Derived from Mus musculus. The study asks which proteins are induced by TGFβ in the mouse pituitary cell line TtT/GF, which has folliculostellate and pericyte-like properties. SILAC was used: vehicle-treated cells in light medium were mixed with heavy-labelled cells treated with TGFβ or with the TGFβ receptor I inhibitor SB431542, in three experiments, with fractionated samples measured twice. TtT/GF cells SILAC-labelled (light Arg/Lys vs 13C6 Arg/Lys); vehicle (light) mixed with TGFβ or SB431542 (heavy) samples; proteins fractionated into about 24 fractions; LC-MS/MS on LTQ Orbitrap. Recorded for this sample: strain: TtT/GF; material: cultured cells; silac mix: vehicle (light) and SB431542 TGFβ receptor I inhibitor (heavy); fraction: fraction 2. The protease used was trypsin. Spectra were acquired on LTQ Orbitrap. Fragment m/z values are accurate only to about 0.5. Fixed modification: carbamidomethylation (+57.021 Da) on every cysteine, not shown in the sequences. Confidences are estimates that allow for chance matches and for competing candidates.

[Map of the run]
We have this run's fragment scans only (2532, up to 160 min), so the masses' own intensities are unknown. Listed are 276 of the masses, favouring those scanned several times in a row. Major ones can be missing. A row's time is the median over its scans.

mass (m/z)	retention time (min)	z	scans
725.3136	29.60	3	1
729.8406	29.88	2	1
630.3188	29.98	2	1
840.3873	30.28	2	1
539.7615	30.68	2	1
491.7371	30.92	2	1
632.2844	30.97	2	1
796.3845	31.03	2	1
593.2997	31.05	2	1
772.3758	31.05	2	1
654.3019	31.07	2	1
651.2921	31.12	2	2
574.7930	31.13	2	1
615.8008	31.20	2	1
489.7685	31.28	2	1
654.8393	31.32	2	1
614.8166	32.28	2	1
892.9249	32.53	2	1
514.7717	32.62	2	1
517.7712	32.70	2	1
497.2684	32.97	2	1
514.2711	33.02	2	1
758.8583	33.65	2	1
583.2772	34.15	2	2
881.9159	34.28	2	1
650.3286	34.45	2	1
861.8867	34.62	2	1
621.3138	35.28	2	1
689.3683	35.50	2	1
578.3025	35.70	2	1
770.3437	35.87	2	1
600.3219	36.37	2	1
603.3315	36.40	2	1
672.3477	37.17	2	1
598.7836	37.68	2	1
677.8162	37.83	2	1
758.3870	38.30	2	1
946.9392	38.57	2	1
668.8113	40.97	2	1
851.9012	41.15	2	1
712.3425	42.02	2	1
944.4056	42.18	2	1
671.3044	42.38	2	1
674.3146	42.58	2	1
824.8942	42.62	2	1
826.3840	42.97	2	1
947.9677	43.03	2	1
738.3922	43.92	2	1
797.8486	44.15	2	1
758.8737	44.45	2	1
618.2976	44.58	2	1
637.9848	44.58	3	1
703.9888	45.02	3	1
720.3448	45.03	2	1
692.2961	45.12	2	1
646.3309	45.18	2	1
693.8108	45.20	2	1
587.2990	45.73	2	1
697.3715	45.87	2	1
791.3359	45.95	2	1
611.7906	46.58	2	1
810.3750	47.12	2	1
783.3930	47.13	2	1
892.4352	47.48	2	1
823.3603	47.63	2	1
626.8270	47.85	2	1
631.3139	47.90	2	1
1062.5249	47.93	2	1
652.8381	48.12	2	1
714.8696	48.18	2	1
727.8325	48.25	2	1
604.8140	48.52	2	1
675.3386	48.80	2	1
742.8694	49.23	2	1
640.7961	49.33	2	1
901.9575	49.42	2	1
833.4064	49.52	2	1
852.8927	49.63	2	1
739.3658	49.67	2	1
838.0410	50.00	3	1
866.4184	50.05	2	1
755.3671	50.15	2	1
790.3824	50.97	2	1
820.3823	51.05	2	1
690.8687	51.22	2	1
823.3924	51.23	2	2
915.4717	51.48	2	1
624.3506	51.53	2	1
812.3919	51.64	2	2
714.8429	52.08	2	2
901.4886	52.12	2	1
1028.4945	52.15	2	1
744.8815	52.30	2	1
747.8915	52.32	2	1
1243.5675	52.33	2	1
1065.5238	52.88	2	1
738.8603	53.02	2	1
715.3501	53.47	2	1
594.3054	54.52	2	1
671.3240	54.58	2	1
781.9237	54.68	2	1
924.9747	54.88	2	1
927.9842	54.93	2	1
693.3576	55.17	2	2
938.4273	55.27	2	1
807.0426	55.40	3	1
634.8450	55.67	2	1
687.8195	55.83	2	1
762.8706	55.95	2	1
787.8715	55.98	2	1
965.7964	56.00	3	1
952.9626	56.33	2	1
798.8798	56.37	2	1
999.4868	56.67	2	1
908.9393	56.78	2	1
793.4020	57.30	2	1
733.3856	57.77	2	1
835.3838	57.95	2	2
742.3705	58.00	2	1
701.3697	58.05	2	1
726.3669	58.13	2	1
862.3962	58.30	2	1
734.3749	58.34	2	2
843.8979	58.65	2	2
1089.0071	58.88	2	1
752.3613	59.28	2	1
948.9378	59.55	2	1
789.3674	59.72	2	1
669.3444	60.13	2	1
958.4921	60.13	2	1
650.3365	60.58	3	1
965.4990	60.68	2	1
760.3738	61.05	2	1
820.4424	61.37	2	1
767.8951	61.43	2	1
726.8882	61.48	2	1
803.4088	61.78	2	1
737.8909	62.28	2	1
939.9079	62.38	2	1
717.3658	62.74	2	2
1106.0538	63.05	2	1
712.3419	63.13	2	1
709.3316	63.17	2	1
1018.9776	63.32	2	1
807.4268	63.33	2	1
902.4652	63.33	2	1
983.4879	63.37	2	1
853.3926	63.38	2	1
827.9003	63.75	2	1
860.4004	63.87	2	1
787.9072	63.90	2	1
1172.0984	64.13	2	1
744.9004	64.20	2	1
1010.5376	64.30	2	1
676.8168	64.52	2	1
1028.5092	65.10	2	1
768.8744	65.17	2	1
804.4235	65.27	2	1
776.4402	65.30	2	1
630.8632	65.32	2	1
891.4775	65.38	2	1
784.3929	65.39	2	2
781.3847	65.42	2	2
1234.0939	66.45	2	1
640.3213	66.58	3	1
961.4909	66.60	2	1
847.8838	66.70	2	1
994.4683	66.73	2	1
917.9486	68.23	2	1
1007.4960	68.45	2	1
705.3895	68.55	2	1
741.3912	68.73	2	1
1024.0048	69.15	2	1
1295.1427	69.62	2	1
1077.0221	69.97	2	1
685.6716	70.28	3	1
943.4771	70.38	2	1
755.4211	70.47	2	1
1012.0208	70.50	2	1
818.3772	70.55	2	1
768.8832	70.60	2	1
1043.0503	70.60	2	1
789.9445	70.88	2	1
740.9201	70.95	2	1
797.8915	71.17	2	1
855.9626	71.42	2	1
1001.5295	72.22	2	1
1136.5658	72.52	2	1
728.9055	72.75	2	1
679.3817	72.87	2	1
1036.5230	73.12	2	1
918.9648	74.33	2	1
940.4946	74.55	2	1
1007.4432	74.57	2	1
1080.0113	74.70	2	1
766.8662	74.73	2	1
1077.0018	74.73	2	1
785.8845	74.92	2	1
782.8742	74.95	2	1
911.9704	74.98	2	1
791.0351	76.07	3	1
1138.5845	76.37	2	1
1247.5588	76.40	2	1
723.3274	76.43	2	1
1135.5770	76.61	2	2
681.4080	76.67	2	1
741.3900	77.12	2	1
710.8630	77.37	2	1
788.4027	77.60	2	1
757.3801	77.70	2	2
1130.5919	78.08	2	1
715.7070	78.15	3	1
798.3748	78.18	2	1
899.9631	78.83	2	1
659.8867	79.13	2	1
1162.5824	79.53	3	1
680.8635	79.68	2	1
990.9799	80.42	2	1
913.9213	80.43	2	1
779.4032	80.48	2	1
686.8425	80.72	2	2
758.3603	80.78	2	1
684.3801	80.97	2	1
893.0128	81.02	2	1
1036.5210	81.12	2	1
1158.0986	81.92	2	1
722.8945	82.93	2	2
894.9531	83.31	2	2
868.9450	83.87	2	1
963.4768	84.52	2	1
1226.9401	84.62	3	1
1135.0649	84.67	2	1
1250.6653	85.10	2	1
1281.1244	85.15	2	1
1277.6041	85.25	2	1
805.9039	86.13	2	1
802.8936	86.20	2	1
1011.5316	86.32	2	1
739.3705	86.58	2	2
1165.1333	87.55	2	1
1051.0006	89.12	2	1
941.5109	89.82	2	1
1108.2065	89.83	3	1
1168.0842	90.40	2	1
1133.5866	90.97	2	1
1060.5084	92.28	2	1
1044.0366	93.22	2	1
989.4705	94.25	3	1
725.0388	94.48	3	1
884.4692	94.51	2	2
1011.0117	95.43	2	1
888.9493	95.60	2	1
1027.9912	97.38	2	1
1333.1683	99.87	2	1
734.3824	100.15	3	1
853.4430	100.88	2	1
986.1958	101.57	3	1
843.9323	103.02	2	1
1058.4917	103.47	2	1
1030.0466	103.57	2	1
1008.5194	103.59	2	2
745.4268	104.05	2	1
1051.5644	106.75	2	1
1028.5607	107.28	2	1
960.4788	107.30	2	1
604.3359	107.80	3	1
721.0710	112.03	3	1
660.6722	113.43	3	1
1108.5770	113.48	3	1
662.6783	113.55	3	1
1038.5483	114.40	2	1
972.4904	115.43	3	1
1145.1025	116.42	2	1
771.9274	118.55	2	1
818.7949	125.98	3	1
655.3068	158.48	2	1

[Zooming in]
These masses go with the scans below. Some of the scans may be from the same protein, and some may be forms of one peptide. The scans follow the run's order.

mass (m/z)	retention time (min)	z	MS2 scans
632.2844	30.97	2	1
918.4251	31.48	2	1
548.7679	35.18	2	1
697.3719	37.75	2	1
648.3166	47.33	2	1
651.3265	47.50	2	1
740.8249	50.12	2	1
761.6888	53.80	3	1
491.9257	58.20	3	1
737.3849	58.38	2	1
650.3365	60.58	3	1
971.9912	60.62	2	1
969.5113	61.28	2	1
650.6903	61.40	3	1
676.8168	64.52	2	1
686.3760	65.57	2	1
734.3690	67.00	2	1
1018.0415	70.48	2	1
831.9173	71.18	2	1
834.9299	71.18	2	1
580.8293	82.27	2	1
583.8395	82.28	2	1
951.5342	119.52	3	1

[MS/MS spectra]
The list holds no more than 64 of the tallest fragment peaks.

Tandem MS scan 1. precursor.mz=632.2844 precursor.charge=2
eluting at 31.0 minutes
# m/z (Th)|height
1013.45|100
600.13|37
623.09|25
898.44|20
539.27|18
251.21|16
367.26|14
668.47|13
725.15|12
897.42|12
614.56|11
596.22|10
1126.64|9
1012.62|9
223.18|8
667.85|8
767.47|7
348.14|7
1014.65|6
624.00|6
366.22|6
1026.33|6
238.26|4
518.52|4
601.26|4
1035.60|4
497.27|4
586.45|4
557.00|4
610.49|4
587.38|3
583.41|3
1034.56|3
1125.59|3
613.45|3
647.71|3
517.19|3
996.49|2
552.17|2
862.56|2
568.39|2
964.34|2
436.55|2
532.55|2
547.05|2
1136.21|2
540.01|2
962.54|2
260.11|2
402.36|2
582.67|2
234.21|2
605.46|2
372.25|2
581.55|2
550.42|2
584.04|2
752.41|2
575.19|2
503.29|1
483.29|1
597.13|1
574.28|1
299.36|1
Matched peaks: 238.26 [y2 +GR[+6.0201]], 367.26 [y3 +E], 539.27 [y5 +GD], 668.47 [y6 +E], 767.47 [y7 +V], 898.44 [y8 +M], 1013.45 [y9 +D], 1126.64 [y10 +I], 251.21 [b2 +HI], 366.22 [b3 +D], 497.27 [b4 +M], 596.22 [b5 +V], 725.15 [b6 +E], 897.42 [b8 +GD], 1026.33 [b9 +E], 996.49 [y9-NH3], 348.14 [b3-H2O], 223.18 [a2], 568.39 [a5], 623.09 [p-H2O++], 597.13 [b5 M+1]
Shortlist:
  HIDMVEGDEGR[+6.0201] - good

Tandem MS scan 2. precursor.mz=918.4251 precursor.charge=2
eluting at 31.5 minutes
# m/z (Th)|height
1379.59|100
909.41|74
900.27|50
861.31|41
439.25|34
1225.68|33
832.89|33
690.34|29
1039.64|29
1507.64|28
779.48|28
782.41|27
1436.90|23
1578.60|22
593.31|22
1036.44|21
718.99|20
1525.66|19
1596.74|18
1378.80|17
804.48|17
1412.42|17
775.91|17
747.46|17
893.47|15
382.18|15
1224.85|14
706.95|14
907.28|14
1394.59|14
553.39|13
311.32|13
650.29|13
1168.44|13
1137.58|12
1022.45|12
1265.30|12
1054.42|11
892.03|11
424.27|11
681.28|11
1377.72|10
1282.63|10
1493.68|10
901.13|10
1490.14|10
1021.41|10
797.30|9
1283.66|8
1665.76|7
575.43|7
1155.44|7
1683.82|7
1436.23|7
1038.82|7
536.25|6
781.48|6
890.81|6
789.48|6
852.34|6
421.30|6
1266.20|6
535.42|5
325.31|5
Matched peaks: 311.32 [y3 +ASK[+6.0201]], 424.27 [y4 +L], 553.39 [y5 +E], 681.28 [y6 +Q], 782.41 [y7 +T], 1039.64 [y9 +QE], 1168.44 [y10 +E], 1225.68 [y11 +G], 1282.63 [y12 +G], 1379.59 [y13 +P], 690.34 [y13++], 1436.90 [y14 +G], 718.99 [y14++], 1493.68 [y15 +G], 747.46 [y15++], 775.91 [y16++ +G], 804.48 [y17++ +G], 832.89 [y18++ +G], 861.31 [y19++ +G], 797.30 [b12], 1054.42 [b14 +QE], 1155.44 [b15 +T], 1412.42 [b17 +QE], 1525.66 [b18 +L], 1596.74 [b19 +A], 1683.82 [b20 +S], 535.42 [y5-H2O], 893.47 [y8-H2O], 1022.45 [y9-NH3], 852.34 [y19-H2O++], 325.31 [b6-H2O], 382.18 [b7-H2O], 439.25 [b8-H2O], 593.31 [b10-H2O], 650.29 [b11-H2O], 779.48 [b12-H2O], 907.28 [b13-H2O], 1036.44 [b14-H2O], 1137.58 [b15-H2O], 1394.59 [b17-H2O], 1507.64 [b18-H2O], 1578.60 [b19-H2O], 1665.76 [b20-H2O], 909.41 [p-H2O++]
Shortlist:
  GGGGGGGGPGGEQETQELASK[+6.0201] - firm

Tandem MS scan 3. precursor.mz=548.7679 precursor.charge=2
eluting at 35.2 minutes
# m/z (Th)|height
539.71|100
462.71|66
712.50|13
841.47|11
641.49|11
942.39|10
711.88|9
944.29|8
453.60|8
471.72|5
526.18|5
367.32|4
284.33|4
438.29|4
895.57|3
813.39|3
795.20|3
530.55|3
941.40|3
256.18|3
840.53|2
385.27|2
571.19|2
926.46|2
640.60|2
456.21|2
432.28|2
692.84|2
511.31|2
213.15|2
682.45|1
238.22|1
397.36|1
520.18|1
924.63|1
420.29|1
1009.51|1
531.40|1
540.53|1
Matched peaks: 284.33 [y2 +MK[+6.0201]], 526.18 [y4 +EL], 641.49 [y5 +D], 712.50 [y6 +A], 841.47 [y7 +E], 942.39 [y8 +T], 471.72 [y8++], 256.18 [b3 +GPT], 385.27 [b4 +E], 456.21 [b5 +A], 571.19 [b6 +D], 813.39 [b8 +EL], 944.29 [b9 +M], 462.71 [y8-H2O++], 367.32 [b4-H2O], 438.29 [b5-H2O], 795.20 [b8-H2O], 926.46 [b9-H2O], 539.71 [p-H2O++]
Shortlist:
  GPTEADELMK[+6.0201] - firm

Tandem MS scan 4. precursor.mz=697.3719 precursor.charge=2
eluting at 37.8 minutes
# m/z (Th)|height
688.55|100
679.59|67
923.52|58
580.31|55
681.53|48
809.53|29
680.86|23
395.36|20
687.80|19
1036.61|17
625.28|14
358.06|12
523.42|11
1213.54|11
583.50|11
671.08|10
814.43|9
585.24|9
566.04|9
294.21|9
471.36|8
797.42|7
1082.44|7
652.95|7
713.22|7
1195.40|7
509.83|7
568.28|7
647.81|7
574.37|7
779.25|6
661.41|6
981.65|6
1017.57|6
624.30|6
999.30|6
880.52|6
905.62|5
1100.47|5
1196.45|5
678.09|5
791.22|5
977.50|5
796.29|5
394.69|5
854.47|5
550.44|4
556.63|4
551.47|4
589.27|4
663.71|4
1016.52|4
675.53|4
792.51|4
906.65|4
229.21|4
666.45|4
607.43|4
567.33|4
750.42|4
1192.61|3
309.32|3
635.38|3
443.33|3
Matched peaks: 294.21 [y2 +LR[+6.0201]], 395.36 [y3 +T], 523.42 [y4 +Q], 580.31 [y5 +G], 681.53 [y6 +T], 809.53 [y7 +Q], 923.52 [y8 +N], 1036.61 [y9 +L], 583.50 [y10++ +E], 229.21 [b2 +LD], 358.06 [b3 +E], 471.36 [b4 +L], 585.24 [b5 +N], 713.22 [b6 +Q], 814.43 [b7 +T], 999.30 [b9 +GQ], 1100.47 [b10 +T], 1213.54 [b11 +L], 792.51 [y7-NH3], 905.62 [y8-H2O], 567.33 [b5-H2O], 568.28 [b5-NH3], 796.29 [b7-H2O], 797.42 [b7-NH3], 854.47 [b8-NH3], 1082.44 [b10-H2O], 443.33 [a4], 688.55 [p-H2O++]
Shortlist:
  LDELNQTGQTLR[+6.0201] - firm

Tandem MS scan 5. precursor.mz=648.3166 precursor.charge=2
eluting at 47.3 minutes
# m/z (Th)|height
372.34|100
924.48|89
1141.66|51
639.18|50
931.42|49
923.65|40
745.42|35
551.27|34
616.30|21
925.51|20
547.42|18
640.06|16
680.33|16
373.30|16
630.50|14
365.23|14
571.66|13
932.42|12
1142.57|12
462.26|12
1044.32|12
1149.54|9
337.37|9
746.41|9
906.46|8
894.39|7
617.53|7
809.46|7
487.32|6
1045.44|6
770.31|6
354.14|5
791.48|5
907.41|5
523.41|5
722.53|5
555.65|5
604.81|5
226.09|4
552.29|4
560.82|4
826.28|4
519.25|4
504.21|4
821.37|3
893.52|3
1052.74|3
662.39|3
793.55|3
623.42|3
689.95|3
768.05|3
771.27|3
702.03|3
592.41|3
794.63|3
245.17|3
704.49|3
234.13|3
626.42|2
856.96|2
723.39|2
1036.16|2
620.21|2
Matched peaks: 372.34 [y4], 487.32 [y5 +D], 616.30 [y6 +E], 745.42 [y7 +E], 931.42 [y8 +W], 1044.32 [y9 +L], 1141.66 [y10 +P], 571.66 [y10++], 365.23 [b4], 551.27 [b5 +W], 680.33 [b6 +E], 809.46 [b7 +E], 924.48 [b8 +D], 1149.54 [b11 +PGA], 354.14 [y4-H2O], 234.13 [b3-H2O], 662.39 [b6-H2O], 791.48 [b7-H2O], 906.46 [b8-H2O], 337.37 [a4], 523.41 [a5], 639.18 [p-H2O++], 552.29 [b5 M+1], 746.41 [y7 M+1], 907.41 [b8-H2O M+1], 925.51 [b8 M+1], 932.42 [y8 M+1], 1045.44 [y9 M+1], 1142.57 [y10 M+1]
Shortlist:
  GPPLWEEDPGAK - firm

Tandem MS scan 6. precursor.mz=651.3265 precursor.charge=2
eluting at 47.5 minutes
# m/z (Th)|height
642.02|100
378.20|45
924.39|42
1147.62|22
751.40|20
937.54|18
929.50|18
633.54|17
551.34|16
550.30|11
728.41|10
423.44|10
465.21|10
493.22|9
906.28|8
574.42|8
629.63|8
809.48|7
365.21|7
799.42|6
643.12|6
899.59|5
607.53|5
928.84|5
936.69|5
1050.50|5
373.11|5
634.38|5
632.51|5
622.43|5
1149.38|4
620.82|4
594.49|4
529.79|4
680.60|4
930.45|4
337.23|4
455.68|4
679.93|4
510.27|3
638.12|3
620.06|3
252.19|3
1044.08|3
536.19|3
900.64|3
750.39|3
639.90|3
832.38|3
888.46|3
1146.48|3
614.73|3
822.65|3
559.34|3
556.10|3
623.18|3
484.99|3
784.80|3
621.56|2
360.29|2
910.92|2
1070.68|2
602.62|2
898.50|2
Relative to scan 5, this peptide measures about 6.02 Da heavier. The peaks in common include that scan's b4, b5, b7 and b8. Shifted by that mass: that scan's y4 to 378.20, y5 to 493.22, y6 to 622.43, y7 to 751.40, y8 to 937.54.
Matched peaks: 378.20 [y4], 493.22 [y5 +D], 622.43 [y6 +E], 751.40 [y7 +E], 937.54 [y8 +W], 1147.62 [y10 +PL], 574.42 [y10++], 252.19 [b3 +GPP], 365.21 [b4 +L], 551.34 [b5 +W], 809.48 [b7 +EE], 924.39 [b8 +D], 360.29 [y4-H2O], 337.23 [a4], 642.02 [p-H2O++]
Shortlist:
  GPPLWEEDPGAK[+6.0201] - firm

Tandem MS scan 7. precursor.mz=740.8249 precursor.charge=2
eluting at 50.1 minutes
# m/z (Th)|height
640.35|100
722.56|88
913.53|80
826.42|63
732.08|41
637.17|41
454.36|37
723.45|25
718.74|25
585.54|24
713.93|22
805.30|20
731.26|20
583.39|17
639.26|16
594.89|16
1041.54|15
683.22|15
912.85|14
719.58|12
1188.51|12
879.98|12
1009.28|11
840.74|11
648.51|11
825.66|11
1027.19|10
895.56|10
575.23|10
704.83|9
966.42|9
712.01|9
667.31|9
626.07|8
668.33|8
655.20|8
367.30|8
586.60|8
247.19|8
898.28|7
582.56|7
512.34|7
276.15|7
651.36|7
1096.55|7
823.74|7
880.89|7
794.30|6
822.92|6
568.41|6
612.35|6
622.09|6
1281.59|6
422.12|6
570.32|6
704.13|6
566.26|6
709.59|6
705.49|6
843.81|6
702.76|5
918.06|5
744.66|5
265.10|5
Matched peaks: 367.30 [y3 +GER[+6.0201]], 454.36 [y4 +S], 583.39 [y5 +E], 640.35 [y6 +G], 826.42 [y7 +W], 913.53 [y8 +S], 1041.54 [y9 +Q], 1188.51 [y10 +F], 594.89 [y10++], 568.41 [b4], 655.20 [b5 +S], 898.28 [b7 +WG], 566.26 [y5-NH3], 422.12 [b3-H2O], 637.17 [b5-H2O], 1096.55 [b9-H2O], 265.10 [a2], 732.08 [p-H2O++]
Shortlist:
  EYFQSWGESGER[+6.0201] - firm

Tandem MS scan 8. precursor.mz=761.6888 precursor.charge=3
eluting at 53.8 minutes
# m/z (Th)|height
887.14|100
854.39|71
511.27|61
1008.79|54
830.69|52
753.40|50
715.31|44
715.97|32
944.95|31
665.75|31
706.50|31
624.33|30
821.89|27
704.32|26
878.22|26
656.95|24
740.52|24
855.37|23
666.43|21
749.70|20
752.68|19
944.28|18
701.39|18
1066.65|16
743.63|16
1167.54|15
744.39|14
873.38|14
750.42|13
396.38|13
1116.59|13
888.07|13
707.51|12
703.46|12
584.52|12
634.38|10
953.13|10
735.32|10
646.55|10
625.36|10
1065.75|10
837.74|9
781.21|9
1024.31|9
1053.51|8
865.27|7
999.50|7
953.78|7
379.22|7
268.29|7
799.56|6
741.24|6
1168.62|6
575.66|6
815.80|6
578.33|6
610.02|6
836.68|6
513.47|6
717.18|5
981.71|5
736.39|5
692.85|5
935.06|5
Matched peaks: 268.29 [y2 +DK[+6.0201]], 511.27 [y4 +DQ], 624.33 [y5 +I], 753.40 [y6 +E], 854.39 [y7 +T], 1116.59 [y9 +YV], 703.46 [y11++ +EC], 1024.31 [y18++], 1167.54 [b11], 584.52 [b11++], 665.75 [b12++ +Y], 715.31 [b13++ +V], 830.69 [b15++ +TE], 887.14 [b16++ +I], 1008.79 [b18++ +DQ], 379.22 [y3-NH3], 735.32 [y6-H2O], 656.95 [b12-H2O++], 706.50 [b13-H2O++], 999.50 [b18-H2O++], 625.36 [y5 M+1], 855.37 [y7 M+1], 1168.62 [b11 M+1]
Shortlist:
  VHSPSGALEECYVTEIDQDK[+6.0201] - firm

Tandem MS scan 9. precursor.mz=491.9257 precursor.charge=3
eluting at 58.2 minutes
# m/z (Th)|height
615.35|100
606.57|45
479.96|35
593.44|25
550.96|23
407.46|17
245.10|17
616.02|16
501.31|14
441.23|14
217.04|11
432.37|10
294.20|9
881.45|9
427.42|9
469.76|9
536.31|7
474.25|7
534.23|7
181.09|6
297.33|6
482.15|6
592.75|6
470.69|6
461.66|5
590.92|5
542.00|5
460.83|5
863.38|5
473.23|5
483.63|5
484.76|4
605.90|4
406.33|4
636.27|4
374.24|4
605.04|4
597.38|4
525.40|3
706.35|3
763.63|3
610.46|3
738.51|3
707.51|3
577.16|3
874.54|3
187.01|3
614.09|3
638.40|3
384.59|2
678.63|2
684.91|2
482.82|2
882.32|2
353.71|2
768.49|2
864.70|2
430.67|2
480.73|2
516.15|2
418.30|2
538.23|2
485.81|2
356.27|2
Matched peaks: 181.09 [y1 +R[+6.0201]], 294.20 [y2 +L], 407.46 [y3 +L], 536.31 [y4 +E], 593.44 [y5 +G], 353.71 [y6++ +L], 763.63 [y7 +G], 501.31 [y9++ +HT], 550.96 [y10++ +V], 615.35 [y11++ +E], 245.10 [b2 +DE], 473.23 [b4 +EV], 881.45 [b8], 441.23 [b8++], 469.76 [b9++ +G], 534.23 [b10++ +E], 590.92 [b11++ +L], 606.57 [y11-H2O++], 863.38 [b8-H2O], 432.37 [b8-H2O++], 217.04 [a2], 882.32 [b8 M+1]
Shortlist:
  DEEVHTGLGELLR[+6.0201] - firm

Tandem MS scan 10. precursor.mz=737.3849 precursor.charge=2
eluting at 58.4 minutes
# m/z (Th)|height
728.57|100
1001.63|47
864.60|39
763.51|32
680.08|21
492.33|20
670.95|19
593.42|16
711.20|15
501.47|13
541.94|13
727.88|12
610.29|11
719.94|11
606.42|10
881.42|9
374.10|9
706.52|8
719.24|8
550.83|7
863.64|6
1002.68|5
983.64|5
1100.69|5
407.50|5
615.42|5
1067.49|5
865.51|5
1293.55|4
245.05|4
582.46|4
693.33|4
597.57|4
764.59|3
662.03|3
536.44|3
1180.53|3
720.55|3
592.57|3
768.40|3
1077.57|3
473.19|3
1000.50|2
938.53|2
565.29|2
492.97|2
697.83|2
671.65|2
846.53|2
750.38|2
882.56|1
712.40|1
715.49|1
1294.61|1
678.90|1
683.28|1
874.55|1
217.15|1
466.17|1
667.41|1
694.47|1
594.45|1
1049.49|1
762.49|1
Same neutral mass as scan 9, at another charge and at about the same time. The peaks in common include scan 9's b8, y3, y4, y5, y7, y9++, y10++ and y11++.
Matched peaks: 407.50 [y3 +LLR[+6.0201]], 536.44 [y4 +E], 593.42 [y5 +G], 706.52 [y6 +L], 763.51 [y7 +G], 864.60 [y8 +T], 1001.63 [y9 +H], 501.47 [y9++], 1100.69 [y10 +V], 550.83 [y10++], 615.42 [y11++ +E], 680.08 [y12++ +E], 245.05 [b2 +DE], 374.10 [b3 +E], 473.19 [b4 +V], 610.29 [b5 +H], 711.20 [b6 +T], 768.40 [b7 +G], 881.42 [b8 +L], 938.53 [b9 +G], 1067.49 [b10 +E], 1180.53 [b11 +L], 1293.55 [b12 +L], 846.53 [y8-H2O], 983.64 [y9-H2O], 492.33 [y9-H2O++], 541.94 [y10-H2O++], 606.42 [y11-H2O++], 670.95 [y12-H2O++], 693.33 [b6-H2O], 750.38 [b7-H2O], 1049.49 [b10-H2O], 217.15 [a2], 728.57 [p-H2O++], 594.45 [y5 M+1], 694.47 [b6-H2O M+1], 764.59 [y7 M+1], 865.51 [y8 M+1], 882.56 [b8 M+1], 1002.68 [y9 M+1], 1294.61 [b12 M+1]
Shortlist:
  DEEVHTGLGELLR[+6.0201] - firm

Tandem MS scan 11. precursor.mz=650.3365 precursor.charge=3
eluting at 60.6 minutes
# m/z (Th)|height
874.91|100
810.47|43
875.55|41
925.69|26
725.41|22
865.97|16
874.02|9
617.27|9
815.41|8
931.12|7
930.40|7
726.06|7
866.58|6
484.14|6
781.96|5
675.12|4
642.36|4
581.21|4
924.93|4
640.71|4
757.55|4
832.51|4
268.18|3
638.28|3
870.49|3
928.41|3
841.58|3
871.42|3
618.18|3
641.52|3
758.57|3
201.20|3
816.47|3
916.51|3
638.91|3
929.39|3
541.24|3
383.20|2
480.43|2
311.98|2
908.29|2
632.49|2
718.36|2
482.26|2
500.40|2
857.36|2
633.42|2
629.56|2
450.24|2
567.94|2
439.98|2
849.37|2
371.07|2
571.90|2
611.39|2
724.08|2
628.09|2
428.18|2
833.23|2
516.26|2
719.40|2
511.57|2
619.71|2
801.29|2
Matched peaks: 268.18 [y2 +DK[+6.0201]], 383.20 [y3 +D], 908.29 [y7], 567.94 [y9++ +IL], 617.27 [y10++ +V], 725.41 [y12++ +TD], 781.96 [y13++ +L], 810.47 [y14++ +G], 874.91 [y15++ +E], 925.69 [y16++ +T], 201.20 [b2 +VT], 500.40 [b5 +EGL], 815.41 [b8 +TDV], 928.41 [b9 +I], 841.58 [b15++], 865.97 [y15-H2O++], 482.26 [b5-H2O], 816.47 [b8 M+1]
Shortlist:
  VTEGLTDVILYHQPDDK[+6.0201] - firm

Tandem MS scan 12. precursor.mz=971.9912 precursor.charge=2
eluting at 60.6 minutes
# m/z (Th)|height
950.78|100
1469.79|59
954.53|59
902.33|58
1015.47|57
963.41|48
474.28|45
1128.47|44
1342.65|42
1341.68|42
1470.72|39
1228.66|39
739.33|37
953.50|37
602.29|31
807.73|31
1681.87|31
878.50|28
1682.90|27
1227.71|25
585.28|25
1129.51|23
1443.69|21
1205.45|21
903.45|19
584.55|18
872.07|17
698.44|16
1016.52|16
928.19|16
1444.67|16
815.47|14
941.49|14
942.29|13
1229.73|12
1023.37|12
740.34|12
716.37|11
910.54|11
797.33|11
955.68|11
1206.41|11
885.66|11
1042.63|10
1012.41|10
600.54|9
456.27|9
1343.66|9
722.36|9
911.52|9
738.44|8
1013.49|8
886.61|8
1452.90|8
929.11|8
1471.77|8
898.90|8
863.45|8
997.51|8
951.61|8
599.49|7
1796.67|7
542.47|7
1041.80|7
Compared with scan 11, this peptide measures about 6.02 Da lighter. The peaks in common include scan 11's b8. Moved by the same mass, divided by the ion's charge: scan 11's y7 to 902.33, y14++ to 807.73, y15++ to 872.07.
Matched peaks: 474.28 [y4], 602.29 [y5 +Q], 739.33 [y6 +H], 902.33 [y7 +Y], 1015.47 [y8 +L], 1128.47 [y9 +I], 1227.71 [y10 +V], 1342.65 [y11 +D], 1443.69 [y12 +T], 807.73 [y14++ +GL], 872.07 [y15++ +E], 716.37 [b7], 815.47 [b8 +V], 1341.68 [b12], 1469.79 [b13 +Q], 1681.87 [b15 +PD], 1796.67 [b16 +D], 898.90 [b16++], 456.27 [y4-H2O], 585.28 [y5-NH3], 997.51 [y8-H2O], 698.44 [b7-H2O], 797.33 [b8-H2O], 910.54 [b9-H2O], 722.36 [y12++ or y6-NH3], 963.41 [p-H2O++], 740.34 [y6 M+1], 903.45 [y7 M+1], 1016.52 [y8 M+1], 1129.51 [y9 M+1], 1343.66 [y11 M+1], 1444.67 [y12 M+1], 1470.72 [b13 M+1], 1682.90 [b15 M+1]
Shortlist:
  VTEGLTDVILYHQPDDK - firm

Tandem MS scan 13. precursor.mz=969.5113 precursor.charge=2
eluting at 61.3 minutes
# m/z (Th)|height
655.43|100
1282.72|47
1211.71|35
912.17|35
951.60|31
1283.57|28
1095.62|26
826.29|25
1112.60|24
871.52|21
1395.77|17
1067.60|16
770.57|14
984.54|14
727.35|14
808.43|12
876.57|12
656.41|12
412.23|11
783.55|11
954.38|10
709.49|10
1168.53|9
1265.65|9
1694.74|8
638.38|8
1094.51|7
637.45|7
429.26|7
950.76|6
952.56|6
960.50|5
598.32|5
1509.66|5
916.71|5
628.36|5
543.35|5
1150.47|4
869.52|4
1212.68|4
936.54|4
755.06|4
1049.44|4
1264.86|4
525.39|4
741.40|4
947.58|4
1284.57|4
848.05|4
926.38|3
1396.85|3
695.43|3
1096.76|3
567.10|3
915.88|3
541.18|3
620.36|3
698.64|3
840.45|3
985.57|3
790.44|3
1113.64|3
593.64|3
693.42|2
Matched peaks: 429.26 [y4], 655.43 [y6 +PE], 770.57 [y7 +D], 871.52 [y8 +T], 984.54 [y9 +I], 1112.60 [y10 +Q], 1211.71 [y11 +V], 1282.72 [y12 +A], 1395.77 [y13 +L], 698.64 [y13++], 755.06 [y14++ +L], 783.55 [y15++ +G], 876.57 [y17++ +GE], 912.17 [y18++ +A], 543.35 [b6], 727.35 [b8 +LA], 826.29 [b9 +V], 954.38 [b10 +Q], 1067.60 [b11 +I], 1168.53 [b12 +T], 1509.66 [b15 +DPE], 541.18 [y5-NH3], 637.45 [y6-H2O], 1094.51 [y10-H2O], 1095.62 [y10-NH3], 525.39 [b6-H2O], 709.49 [b8-H2O], 808.43 [b9-H2O], 936.54 [b10-H2O], 1049.44 [b11-H2O], 1150.47 [b12-H2O], 628.36 [a7], 412.23 [b5-H2O or y4-NH3], 638.38 [b7-H2O or y6-NH3], 1265.65 [b13-H2O or y12-NH3], 1694.74 [b17 or y16], 960.50 [p-H2O++], 985.57 [y9 M+1], 1096.76 [y10-NH3 M+1], 1113.64 [y10 M+1], 1212.68 [y11 M+1], 1396.85 [y13 M+1]
Shortlist:
  DAGEGLLAVQITDPEGKPK - firm

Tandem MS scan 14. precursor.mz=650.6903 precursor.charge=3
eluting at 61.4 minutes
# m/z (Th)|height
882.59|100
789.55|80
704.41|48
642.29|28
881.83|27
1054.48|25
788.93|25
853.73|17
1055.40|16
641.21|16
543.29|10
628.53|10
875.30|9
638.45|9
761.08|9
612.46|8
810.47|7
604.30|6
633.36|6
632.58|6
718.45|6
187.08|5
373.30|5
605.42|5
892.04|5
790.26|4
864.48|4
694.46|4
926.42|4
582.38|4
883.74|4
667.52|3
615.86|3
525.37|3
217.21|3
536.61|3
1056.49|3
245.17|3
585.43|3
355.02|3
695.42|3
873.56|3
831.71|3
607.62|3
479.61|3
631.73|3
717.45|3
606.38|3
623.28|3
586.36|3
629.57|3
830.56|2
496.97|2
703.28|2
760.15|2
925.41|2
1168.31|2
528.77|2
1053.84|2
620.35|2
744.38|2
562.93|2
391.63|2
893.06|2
Relative to scan 13, the neutral mass is about 12.04 Da heavier. The peaks in common include scan 13's b6. Shifted by that mass, divided by the ion's charge: that scan's y6 to 667.52, y13++ to 704.41, y14++ to 761.08, y15++ to 789.55, y17++ to 882.59.
Matched peaks: 667.52 [y6], 704.41 [y13++], 761.08 [y14++ +L], 789.55 [y15++ +G], 882.59 [y17++ +GE], 187.08 [b2 +DA], 373.30 [b4 +GE], 543.29 [b6 +GL], 642.29 [b13++], 638.45 [b7-H2O]
Shortlist:
  DAGEGLLAVQITDPEGK[+6.0201]PK[+6.0201] - firm

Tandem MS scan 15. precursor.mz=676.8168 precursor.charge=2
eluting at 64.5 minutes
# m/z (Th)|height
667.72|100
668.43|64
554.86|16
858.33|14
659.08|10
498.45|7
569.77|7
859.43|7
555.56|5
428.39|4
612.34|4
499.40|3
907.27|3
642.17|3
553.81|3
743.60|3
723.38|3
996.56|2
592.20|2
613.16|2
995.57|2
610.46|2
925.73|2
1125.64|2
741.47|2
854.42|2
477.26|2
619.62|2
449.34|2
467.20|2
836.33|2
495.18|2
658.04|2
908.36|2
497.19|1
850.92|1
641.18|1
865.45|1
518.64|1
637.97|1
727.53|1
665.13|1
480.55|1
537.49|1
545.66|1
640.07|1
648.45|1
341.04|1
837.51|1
Matched peaks: 428.39 [y4], 743.60 [y7 +MLA], 858.33 [y8 +D], 995.57 [y9 +H], 498.45 [y9++], 554.86 [y10++ +L], 610.46 [b5], 925.73 [b8 +MLA], 723.38 [b6-H2O], 1125.64 [b10-H2O], 667.72 [p-H2O++], 859.43 [y8 M+1]
Shortlist:
  EDLHDMLASMGK[+6.0201] - firm

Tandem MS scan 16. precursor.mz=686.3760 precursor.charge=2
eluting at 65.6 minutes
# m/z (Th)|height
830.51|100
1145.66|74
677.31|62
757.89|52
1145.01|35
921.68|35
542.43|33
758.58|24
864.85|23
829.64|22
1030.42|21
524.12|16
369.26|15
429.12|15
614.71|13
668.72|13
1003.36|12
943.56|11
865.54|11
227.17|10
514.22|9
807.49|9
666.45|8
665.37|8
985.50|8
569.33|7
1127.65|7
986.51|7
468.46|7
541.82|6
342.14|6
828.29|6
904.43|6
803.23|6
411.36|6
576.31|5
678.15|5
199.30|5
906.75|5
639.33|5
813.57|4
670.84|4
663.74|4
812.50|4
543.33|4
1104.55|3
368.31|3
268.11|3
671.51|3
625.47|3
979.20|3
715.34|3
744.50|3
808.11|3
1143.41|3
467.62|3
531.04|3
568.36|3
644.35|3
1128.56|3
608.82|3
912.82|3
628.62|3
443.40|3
Matched peaks: 268.11 [y2 +DK[+6.0201]], 369.26 [y3 +T], 468.46 [y4 +V], 569.33 [y5 +T], 830.51 [y7 +FN], 943.56 [y8 +L], 1030.42 [y9 +S], 1145.66 [y10 +D], 227.17 [b2 +II], 429.12 [b4 +DS], 542.43 [b5 +L], 904.43 [b8 +FNT], 1104.55 [b10 +VT], 665.37 [y6-H2O], 666.45 [y6-NH3], 812.50 [y7-H2O], 1127.65 [y10-H2O], 411.36 [b4-H2O], 671.51 [b6-H2O], 985.50 [b9-H2O], 199.30 [a2], 514.22 [a5], 677.31 [p-H2O++], 543.33 [b5 M+1]
Shortlist:
  IIDSLFNTVTDK[+6.0201] - firm

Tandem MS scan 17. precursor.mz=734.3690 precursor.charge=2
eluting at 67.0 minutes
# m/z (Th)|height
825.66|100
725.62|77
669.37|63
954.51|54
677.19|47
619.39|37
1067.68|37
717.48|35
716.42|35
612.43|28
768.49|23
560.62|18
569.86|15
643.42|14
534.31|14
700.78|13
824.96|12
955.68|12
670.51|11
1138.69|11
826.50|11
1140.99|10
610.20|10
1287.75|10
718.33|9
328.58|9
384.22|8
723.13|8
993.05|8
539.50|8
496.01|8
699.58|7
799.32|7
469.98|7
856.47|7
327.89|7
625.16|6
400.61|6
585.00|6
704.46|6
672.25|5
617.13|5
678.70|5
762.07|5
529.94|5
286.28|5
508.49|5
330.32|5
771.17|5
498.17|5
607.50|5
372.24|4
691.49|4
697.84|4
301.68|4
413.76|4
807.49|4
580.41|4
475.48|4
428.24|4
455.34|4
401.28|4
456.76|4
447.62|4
Matched peaks: 328.58 [y2 +FR[+6.0201]], 475.48 [y3 +F], 612.43 [y4 +H], 669.37 [y5 +G], 768.49 [y6 +V], 825.66 [y7 +G], 954.51 [y8 +E], 1067.68 [y9 +L], 534.31 [y9++], 1138.69 [y10 +A], 569.86 [y10++], 619.39 [y11++ +V], 677.19 [y12++ +D], 330.32 [b3 +DDV], 401.28 [b4 +A], 643.42 [b6 +LE], 799.32 [b8 +GV], 856.47 [b9 +G], 1287.75 [b12 +HFF], 807.49 [y7-H2O], 725.62 [p-H2O++], 670.51 [y5 M+1], 826.50 [y7 M+1], 955.68 [y8 M+1]
Shortlist:
  DDVALEGVGHFFR[+6.0201] - firm

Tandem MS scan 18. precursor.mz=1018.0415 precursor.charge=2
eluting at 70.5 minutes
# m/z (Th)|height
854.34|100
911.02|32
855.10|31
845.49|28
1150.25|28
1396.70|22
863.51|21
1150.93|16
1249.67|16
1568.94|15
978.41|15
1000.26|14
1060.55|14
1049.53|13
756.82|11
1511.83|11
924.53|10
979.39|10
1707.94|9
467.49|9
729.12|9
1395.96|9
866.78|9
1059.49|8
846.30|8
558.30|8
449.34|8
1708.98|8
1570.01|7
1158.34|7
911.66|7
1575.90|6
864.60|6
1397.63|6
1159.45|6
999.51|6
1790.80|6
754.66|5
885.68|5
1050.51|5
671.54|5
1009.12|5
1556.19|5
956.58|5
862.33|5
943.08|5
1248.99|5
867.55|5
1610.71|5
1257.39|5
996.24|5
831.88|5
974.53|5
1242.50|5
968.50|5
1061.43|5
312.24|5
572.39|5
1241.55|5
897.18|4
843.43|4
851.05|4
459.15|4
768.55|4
Matched peaks: 467.49 [y4], 729.12 [y6 +FD], 863.51 [y7 +K[+6.0201]], 978.41 [y8 +D], 1049.53 [y9 +A], 1249.67 [y11 +VT], 1396.70 [y12 +F], 1511.83 [y13 +D], 756.82 [y13++], 1610.71 [y14 +V], 1707.94 [y15 +P], 854.34 [y15++], 911.02 [y16++ +L], 885.68 [b8], 1568.94 [b14], 449.34 [y4-H2O], 768.55 [b7-H2O], 968.50 [b9-H2O], 845.49 [y7-H2O or y15-H2O++], 1009.12 [p-H2O++], 864.60 [y7 M+1], 979.39 [y8 M+1], 1050.51 [y9 M+1], 1397.63 [y12 M+1], 1570.01 [b14 M+1], 1708.98 [y15 M+1]
Shortlist:
  ITLPVDFVTADK[+6.0201]FDENAK[+6.0201] - firm

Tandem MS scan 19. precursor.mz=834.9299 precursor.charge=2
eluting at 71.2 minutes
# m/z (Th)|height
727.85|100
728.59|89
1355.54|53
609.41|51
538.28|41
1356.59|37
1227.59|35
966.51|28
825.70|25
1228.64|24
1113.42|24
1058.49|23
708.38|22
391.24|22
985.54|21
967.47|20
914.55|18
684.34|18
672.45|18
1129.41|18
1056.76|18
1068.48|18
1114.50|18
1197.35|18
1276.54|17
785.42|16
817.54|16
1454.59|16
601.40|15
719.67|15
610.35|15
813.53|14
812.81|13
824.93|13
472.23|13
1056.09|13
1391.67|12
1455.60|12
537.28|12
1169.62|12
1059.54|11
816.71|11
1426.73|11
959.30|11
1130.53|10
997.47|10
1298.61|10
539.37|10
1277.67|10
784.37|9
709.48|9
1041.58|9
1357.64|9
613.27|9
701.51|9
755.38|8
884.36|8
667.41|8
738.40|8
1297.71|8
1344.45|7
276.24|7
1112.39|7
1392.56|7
Matched peaks: 601.40 [y5], 672.45 [y6 +A], 785.42 [y7 +L], 914.55 [y8 +E], 985.54 [y9 +A], 1056.76 [y10 +A], 1169.62 [y11 +L], 1297.71 [y12 +Q], 1426.73 [y13 +E], 613.27 [b5], 684.34 [b6 +A], 755.38 [b7 +A], 884.36 [b8 +E], 997.47 [b9 +L], 1068.48 [b10 +A], 1344.45 [b12 +EF], 667.41 [b6-NH3], 738.40 [b7-NH3], 472.23 [y4 or a4]
Shortlist:
  NQEQLAAELAEFTAK[+6.0201] - firm

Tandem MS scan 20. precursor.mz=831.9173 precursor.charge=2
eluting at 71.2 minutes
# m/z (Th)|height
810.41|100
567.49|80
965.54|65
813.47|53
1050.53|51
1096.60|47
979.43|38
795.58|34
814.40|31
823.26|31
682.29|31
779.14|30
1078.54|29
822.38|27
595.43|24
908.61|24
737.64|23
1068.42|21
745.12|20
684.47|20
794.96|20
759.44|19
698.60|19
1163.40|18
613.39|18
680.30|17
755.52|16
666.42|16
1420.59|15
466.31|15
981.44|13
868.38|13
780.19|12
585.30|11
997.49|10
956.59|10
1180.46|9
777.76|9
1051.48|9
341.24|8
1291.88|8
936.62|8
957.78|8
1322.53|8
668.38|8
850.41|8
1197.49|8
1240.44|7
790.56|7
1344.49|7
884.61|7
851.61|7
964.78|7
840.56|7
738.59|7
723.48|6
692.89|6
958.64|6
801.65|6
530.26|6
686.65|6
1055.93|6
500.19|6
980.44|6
Relative to scan 19, the neutral mass is about 6.03 Da lighter. The peaks in common include that scan's b5, b6, b7, b8, b9, b10 and b12. Shifted by that mass: scan 19's y5 to 595.43, y6 to 666.42, y7 to 779.14, y8 to 908.61, y9 to 979.43.
Matched peaks: 466.31 [y4], 595.43 [y5 +E], 666.42 [y6 +A], 779.14 [y7 +L], 908.61 [y8 +E], 979.43 [y9 +A], 1050.53 [y10 +A], 1163.40 [y11 +L], 1291.88 [y12 +Q], 1420.59 [y13 +E], 500.19 [b4], 613.39 [b5 +L], 684.47 [b6 +A], 755.52 [b7 +A], 884.61 [b8 +E], 997.49 [b9 +L], 1068.42 [b10 +A], 1197.49 [b11 +E], 1344.49 [b12 +F], 1180.46 [b11-NH3], 585.30 [a5], 823.26 [p-H2O++], 780.19 [y7 M+1]
Shortlist:
  NQEQLAAELAEFTAK - firm

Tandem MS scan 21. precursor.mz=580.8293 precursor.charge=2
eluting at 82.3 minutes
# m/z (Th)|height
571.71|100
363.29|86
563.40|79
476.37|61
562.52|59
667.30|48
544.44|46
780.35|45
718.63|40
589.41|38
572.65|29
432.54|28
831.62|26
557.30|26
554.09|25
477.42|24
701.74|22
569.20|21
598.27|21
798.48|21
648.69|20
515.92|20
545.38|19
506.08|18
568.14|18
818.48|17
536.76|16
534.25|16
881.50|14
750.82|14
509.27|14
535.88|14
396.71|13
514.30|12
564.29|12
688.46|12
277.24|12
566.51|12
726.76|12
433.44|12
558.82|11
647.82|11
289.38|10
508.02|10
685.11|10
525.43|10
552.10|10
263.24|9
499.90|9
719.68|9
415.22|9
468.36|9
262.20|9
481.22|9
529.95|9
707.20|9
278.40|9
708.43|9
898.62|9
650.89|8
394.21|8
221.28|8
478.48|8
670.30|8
Matched peaks: 262.20 [y2 +SR], 363.29 [y3 +T], 476.37 [y4 +I], 589.41 [y5 +L], 718.63 [y6 +E], 831.62 [y7 +L], 798.48 [b7], 881.50 [b8-H2O], 571.71 [p-H2O++], 477.42 [y4 M+1], 719.68 [y6 M+1]
Shortlist:
  ESILELITSR - firm

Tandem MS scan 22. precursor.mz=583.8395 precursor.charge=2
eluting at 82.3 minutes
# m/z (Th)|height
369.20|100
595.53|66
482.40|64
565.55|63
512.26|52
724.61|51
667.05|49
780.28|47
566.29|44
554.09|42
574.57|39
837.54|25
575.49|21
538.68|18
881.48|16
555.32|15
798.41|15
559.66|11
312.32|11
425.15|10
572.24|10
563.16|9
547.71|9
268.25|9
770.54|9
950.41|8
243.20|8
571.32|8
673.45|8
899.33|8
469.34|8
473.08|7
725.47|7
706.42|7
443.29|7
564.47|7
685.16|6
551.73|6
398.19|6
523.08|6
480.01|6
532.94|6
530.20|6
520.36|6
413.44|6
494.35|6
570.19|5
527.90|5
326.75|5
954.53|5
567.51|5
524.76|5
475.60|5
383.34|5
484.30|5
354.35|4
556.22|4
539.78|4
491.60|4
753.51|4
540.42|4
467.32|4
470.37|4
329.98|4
Compared with scan 21, the neutral mass is about 6.02 Da heavier. Recurring here: scan 21's b7. Moved by the same mass: that scan's y2 to 268.25, y3 to 369.20, y4 to 482.40, y5 to 595.53, y6 to 724.61.
Matched peaks: 268.25 [y2 +SR[+6.0201]], 369.20 [y3 +T], 482.40 [y4 +I], 595.53 [y5 +L], 724.61 [y6 +E], 837.54 [y7 +L], 950.41 [y8 +I], 443.29 [b4], 572.24 [b5 +E], 798.41 [b7 +LI], 706.42 [y6-H2O], 312.32 [b3-H2O], 425.15 [b4-H2O], 881.48 [b8-H2O], 770.54 [a7], 574.57 [p-H2O++], 725.47 [y6 M+1]
Shortlist:
  ESILELITSR[+6.0201] - firm

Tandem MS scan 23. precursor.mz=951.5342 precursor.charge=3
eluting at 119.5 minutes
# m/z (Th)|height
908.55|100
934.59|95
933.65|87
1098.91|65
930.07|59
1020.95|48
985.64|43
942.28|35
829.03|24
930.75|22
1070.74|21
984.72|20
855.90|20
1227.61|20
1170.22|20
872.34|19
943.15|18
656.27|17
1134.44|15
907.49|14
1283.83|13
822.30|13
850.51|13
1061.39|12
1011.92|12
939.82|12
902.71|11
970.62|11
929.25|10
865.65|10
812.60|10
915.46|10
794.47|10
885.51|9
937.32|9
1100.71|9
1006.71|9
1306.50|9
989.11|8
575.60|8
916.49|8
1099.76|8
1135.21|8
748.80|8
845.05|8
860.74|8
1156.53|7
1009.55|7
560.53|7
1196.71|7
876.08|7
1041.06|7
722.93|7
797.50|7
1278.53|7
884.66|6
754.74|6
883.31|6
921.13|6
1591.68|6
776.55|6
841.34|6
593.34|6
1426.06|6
Matched peaks: 884.66 [y7], 829.03 [y15++], 942.28 [y17++ +LL], 1020.95 [y19++ +AS], 1070.74 [y20++ +V], 1098.91 [y21++ +G], 1170.22 [y23++ +AA], 1227.61 [y24++ +D], 656.27 [b7], 812.60 [b9 +GV], 883.31 [b10 +A], 970.62 [b11 +S], 1196.71 [b13 +LL], 934.59 [b20++], 794.47 [b9-H2O], 876.08 [b19-H2O++], 985.64 [y8 or y18++]
Shortlist:
  TALLDAAGVASLLTTAEAVVTEIPK[+6.0201]EEK[+6.0201] - good

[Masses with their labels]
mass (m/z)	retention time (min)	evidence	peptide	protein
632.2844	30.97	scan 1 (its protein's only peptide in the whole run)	HIDMVEGDEGR[+6.0201]	Hk2 (rests on one peptide)
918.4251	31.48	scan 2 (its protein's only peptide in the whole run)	GGGGGGGGPGGEQETQELASK[+6.0201]	Purb (rests on one peptide)
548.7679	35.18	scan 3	GPTEADELMK[+6.0201]	G6pdx
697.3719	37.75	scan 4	LDELNQTGQTLR[+6.0201]	Utrn
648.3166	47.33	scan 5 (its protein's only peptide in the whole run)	GPPLWEEDPGAK	Pdia5 (rests on one peptide)
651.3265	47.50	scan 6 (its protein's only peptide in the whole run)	GPPLWEEDPGAK[+6.0201]	Pdia5 (rests on one peptide)
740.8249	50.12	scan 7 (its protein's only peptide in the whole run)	EYFQSWGESGER[+6.0201]	Cyp51a1 (rests on one peptide)
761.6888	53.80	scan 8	VHSPSGALEECYVTEIDQDK[+6.0201]	Flna
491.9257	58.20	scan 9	DEEVHTGLGELLR[+6.0201]	Serpinh1
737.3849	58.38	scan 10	DEEVHTGLGELLR[+6.0201]	Serpinh1
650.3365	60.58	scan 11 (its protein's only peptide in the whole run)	VTEGLTDVILYHQPDDK[+6.0201]	Syncrip (rests on one peptide)
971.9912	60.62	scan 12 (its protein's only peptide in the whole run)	VTEGLTDVILYHQPDDK	Syncrip (rests on one peptide)
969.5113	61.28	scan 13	DAGEGLLAVQITDPEGKPK	Flna
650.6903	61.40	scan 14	DAGEGLLAVQITDPEGK[+6.0201]PK[+6.0201]	Flna
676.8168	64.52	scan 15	EDLHDMLASMGK[+6.0201]	a variant or close relative of Myl12b
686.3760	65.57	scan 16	IIDSLFNTVTDK[+6.0201]	Ugdh
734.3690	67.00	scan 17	DDVALEGVGHFFR[+6.0201]	Ftl1
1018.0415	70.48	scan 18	ITLPVDFVTADK[+6.0201]FDENAK[+6.0201]	Pgk1
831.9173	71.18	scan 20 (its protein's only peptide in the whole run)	NQEQLAAELAEFTAK	Rdx (rests on one peptide)
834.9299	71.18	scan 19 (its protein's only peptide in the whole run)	NQEQLAAELAEFTAK[+6.0201]	Rdx (rests on one peptide)
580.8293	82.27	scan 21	ESILELITSR	Anxa6
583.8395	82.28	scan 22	ESILELITSR[+6.0201]	Anxa6
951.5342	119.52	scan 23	TALLDAAGVASLLTTAEAVVTEIPK[+6.0201]EEK[+6.0201]	Hspd1

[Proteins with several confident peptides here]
- Scans 8, 13 and 14: 2 peptides of Filamin-A (Flna, Q8BTM8). These scans cover residues 1574-1592 and 2368-2387 of its 2647 residues.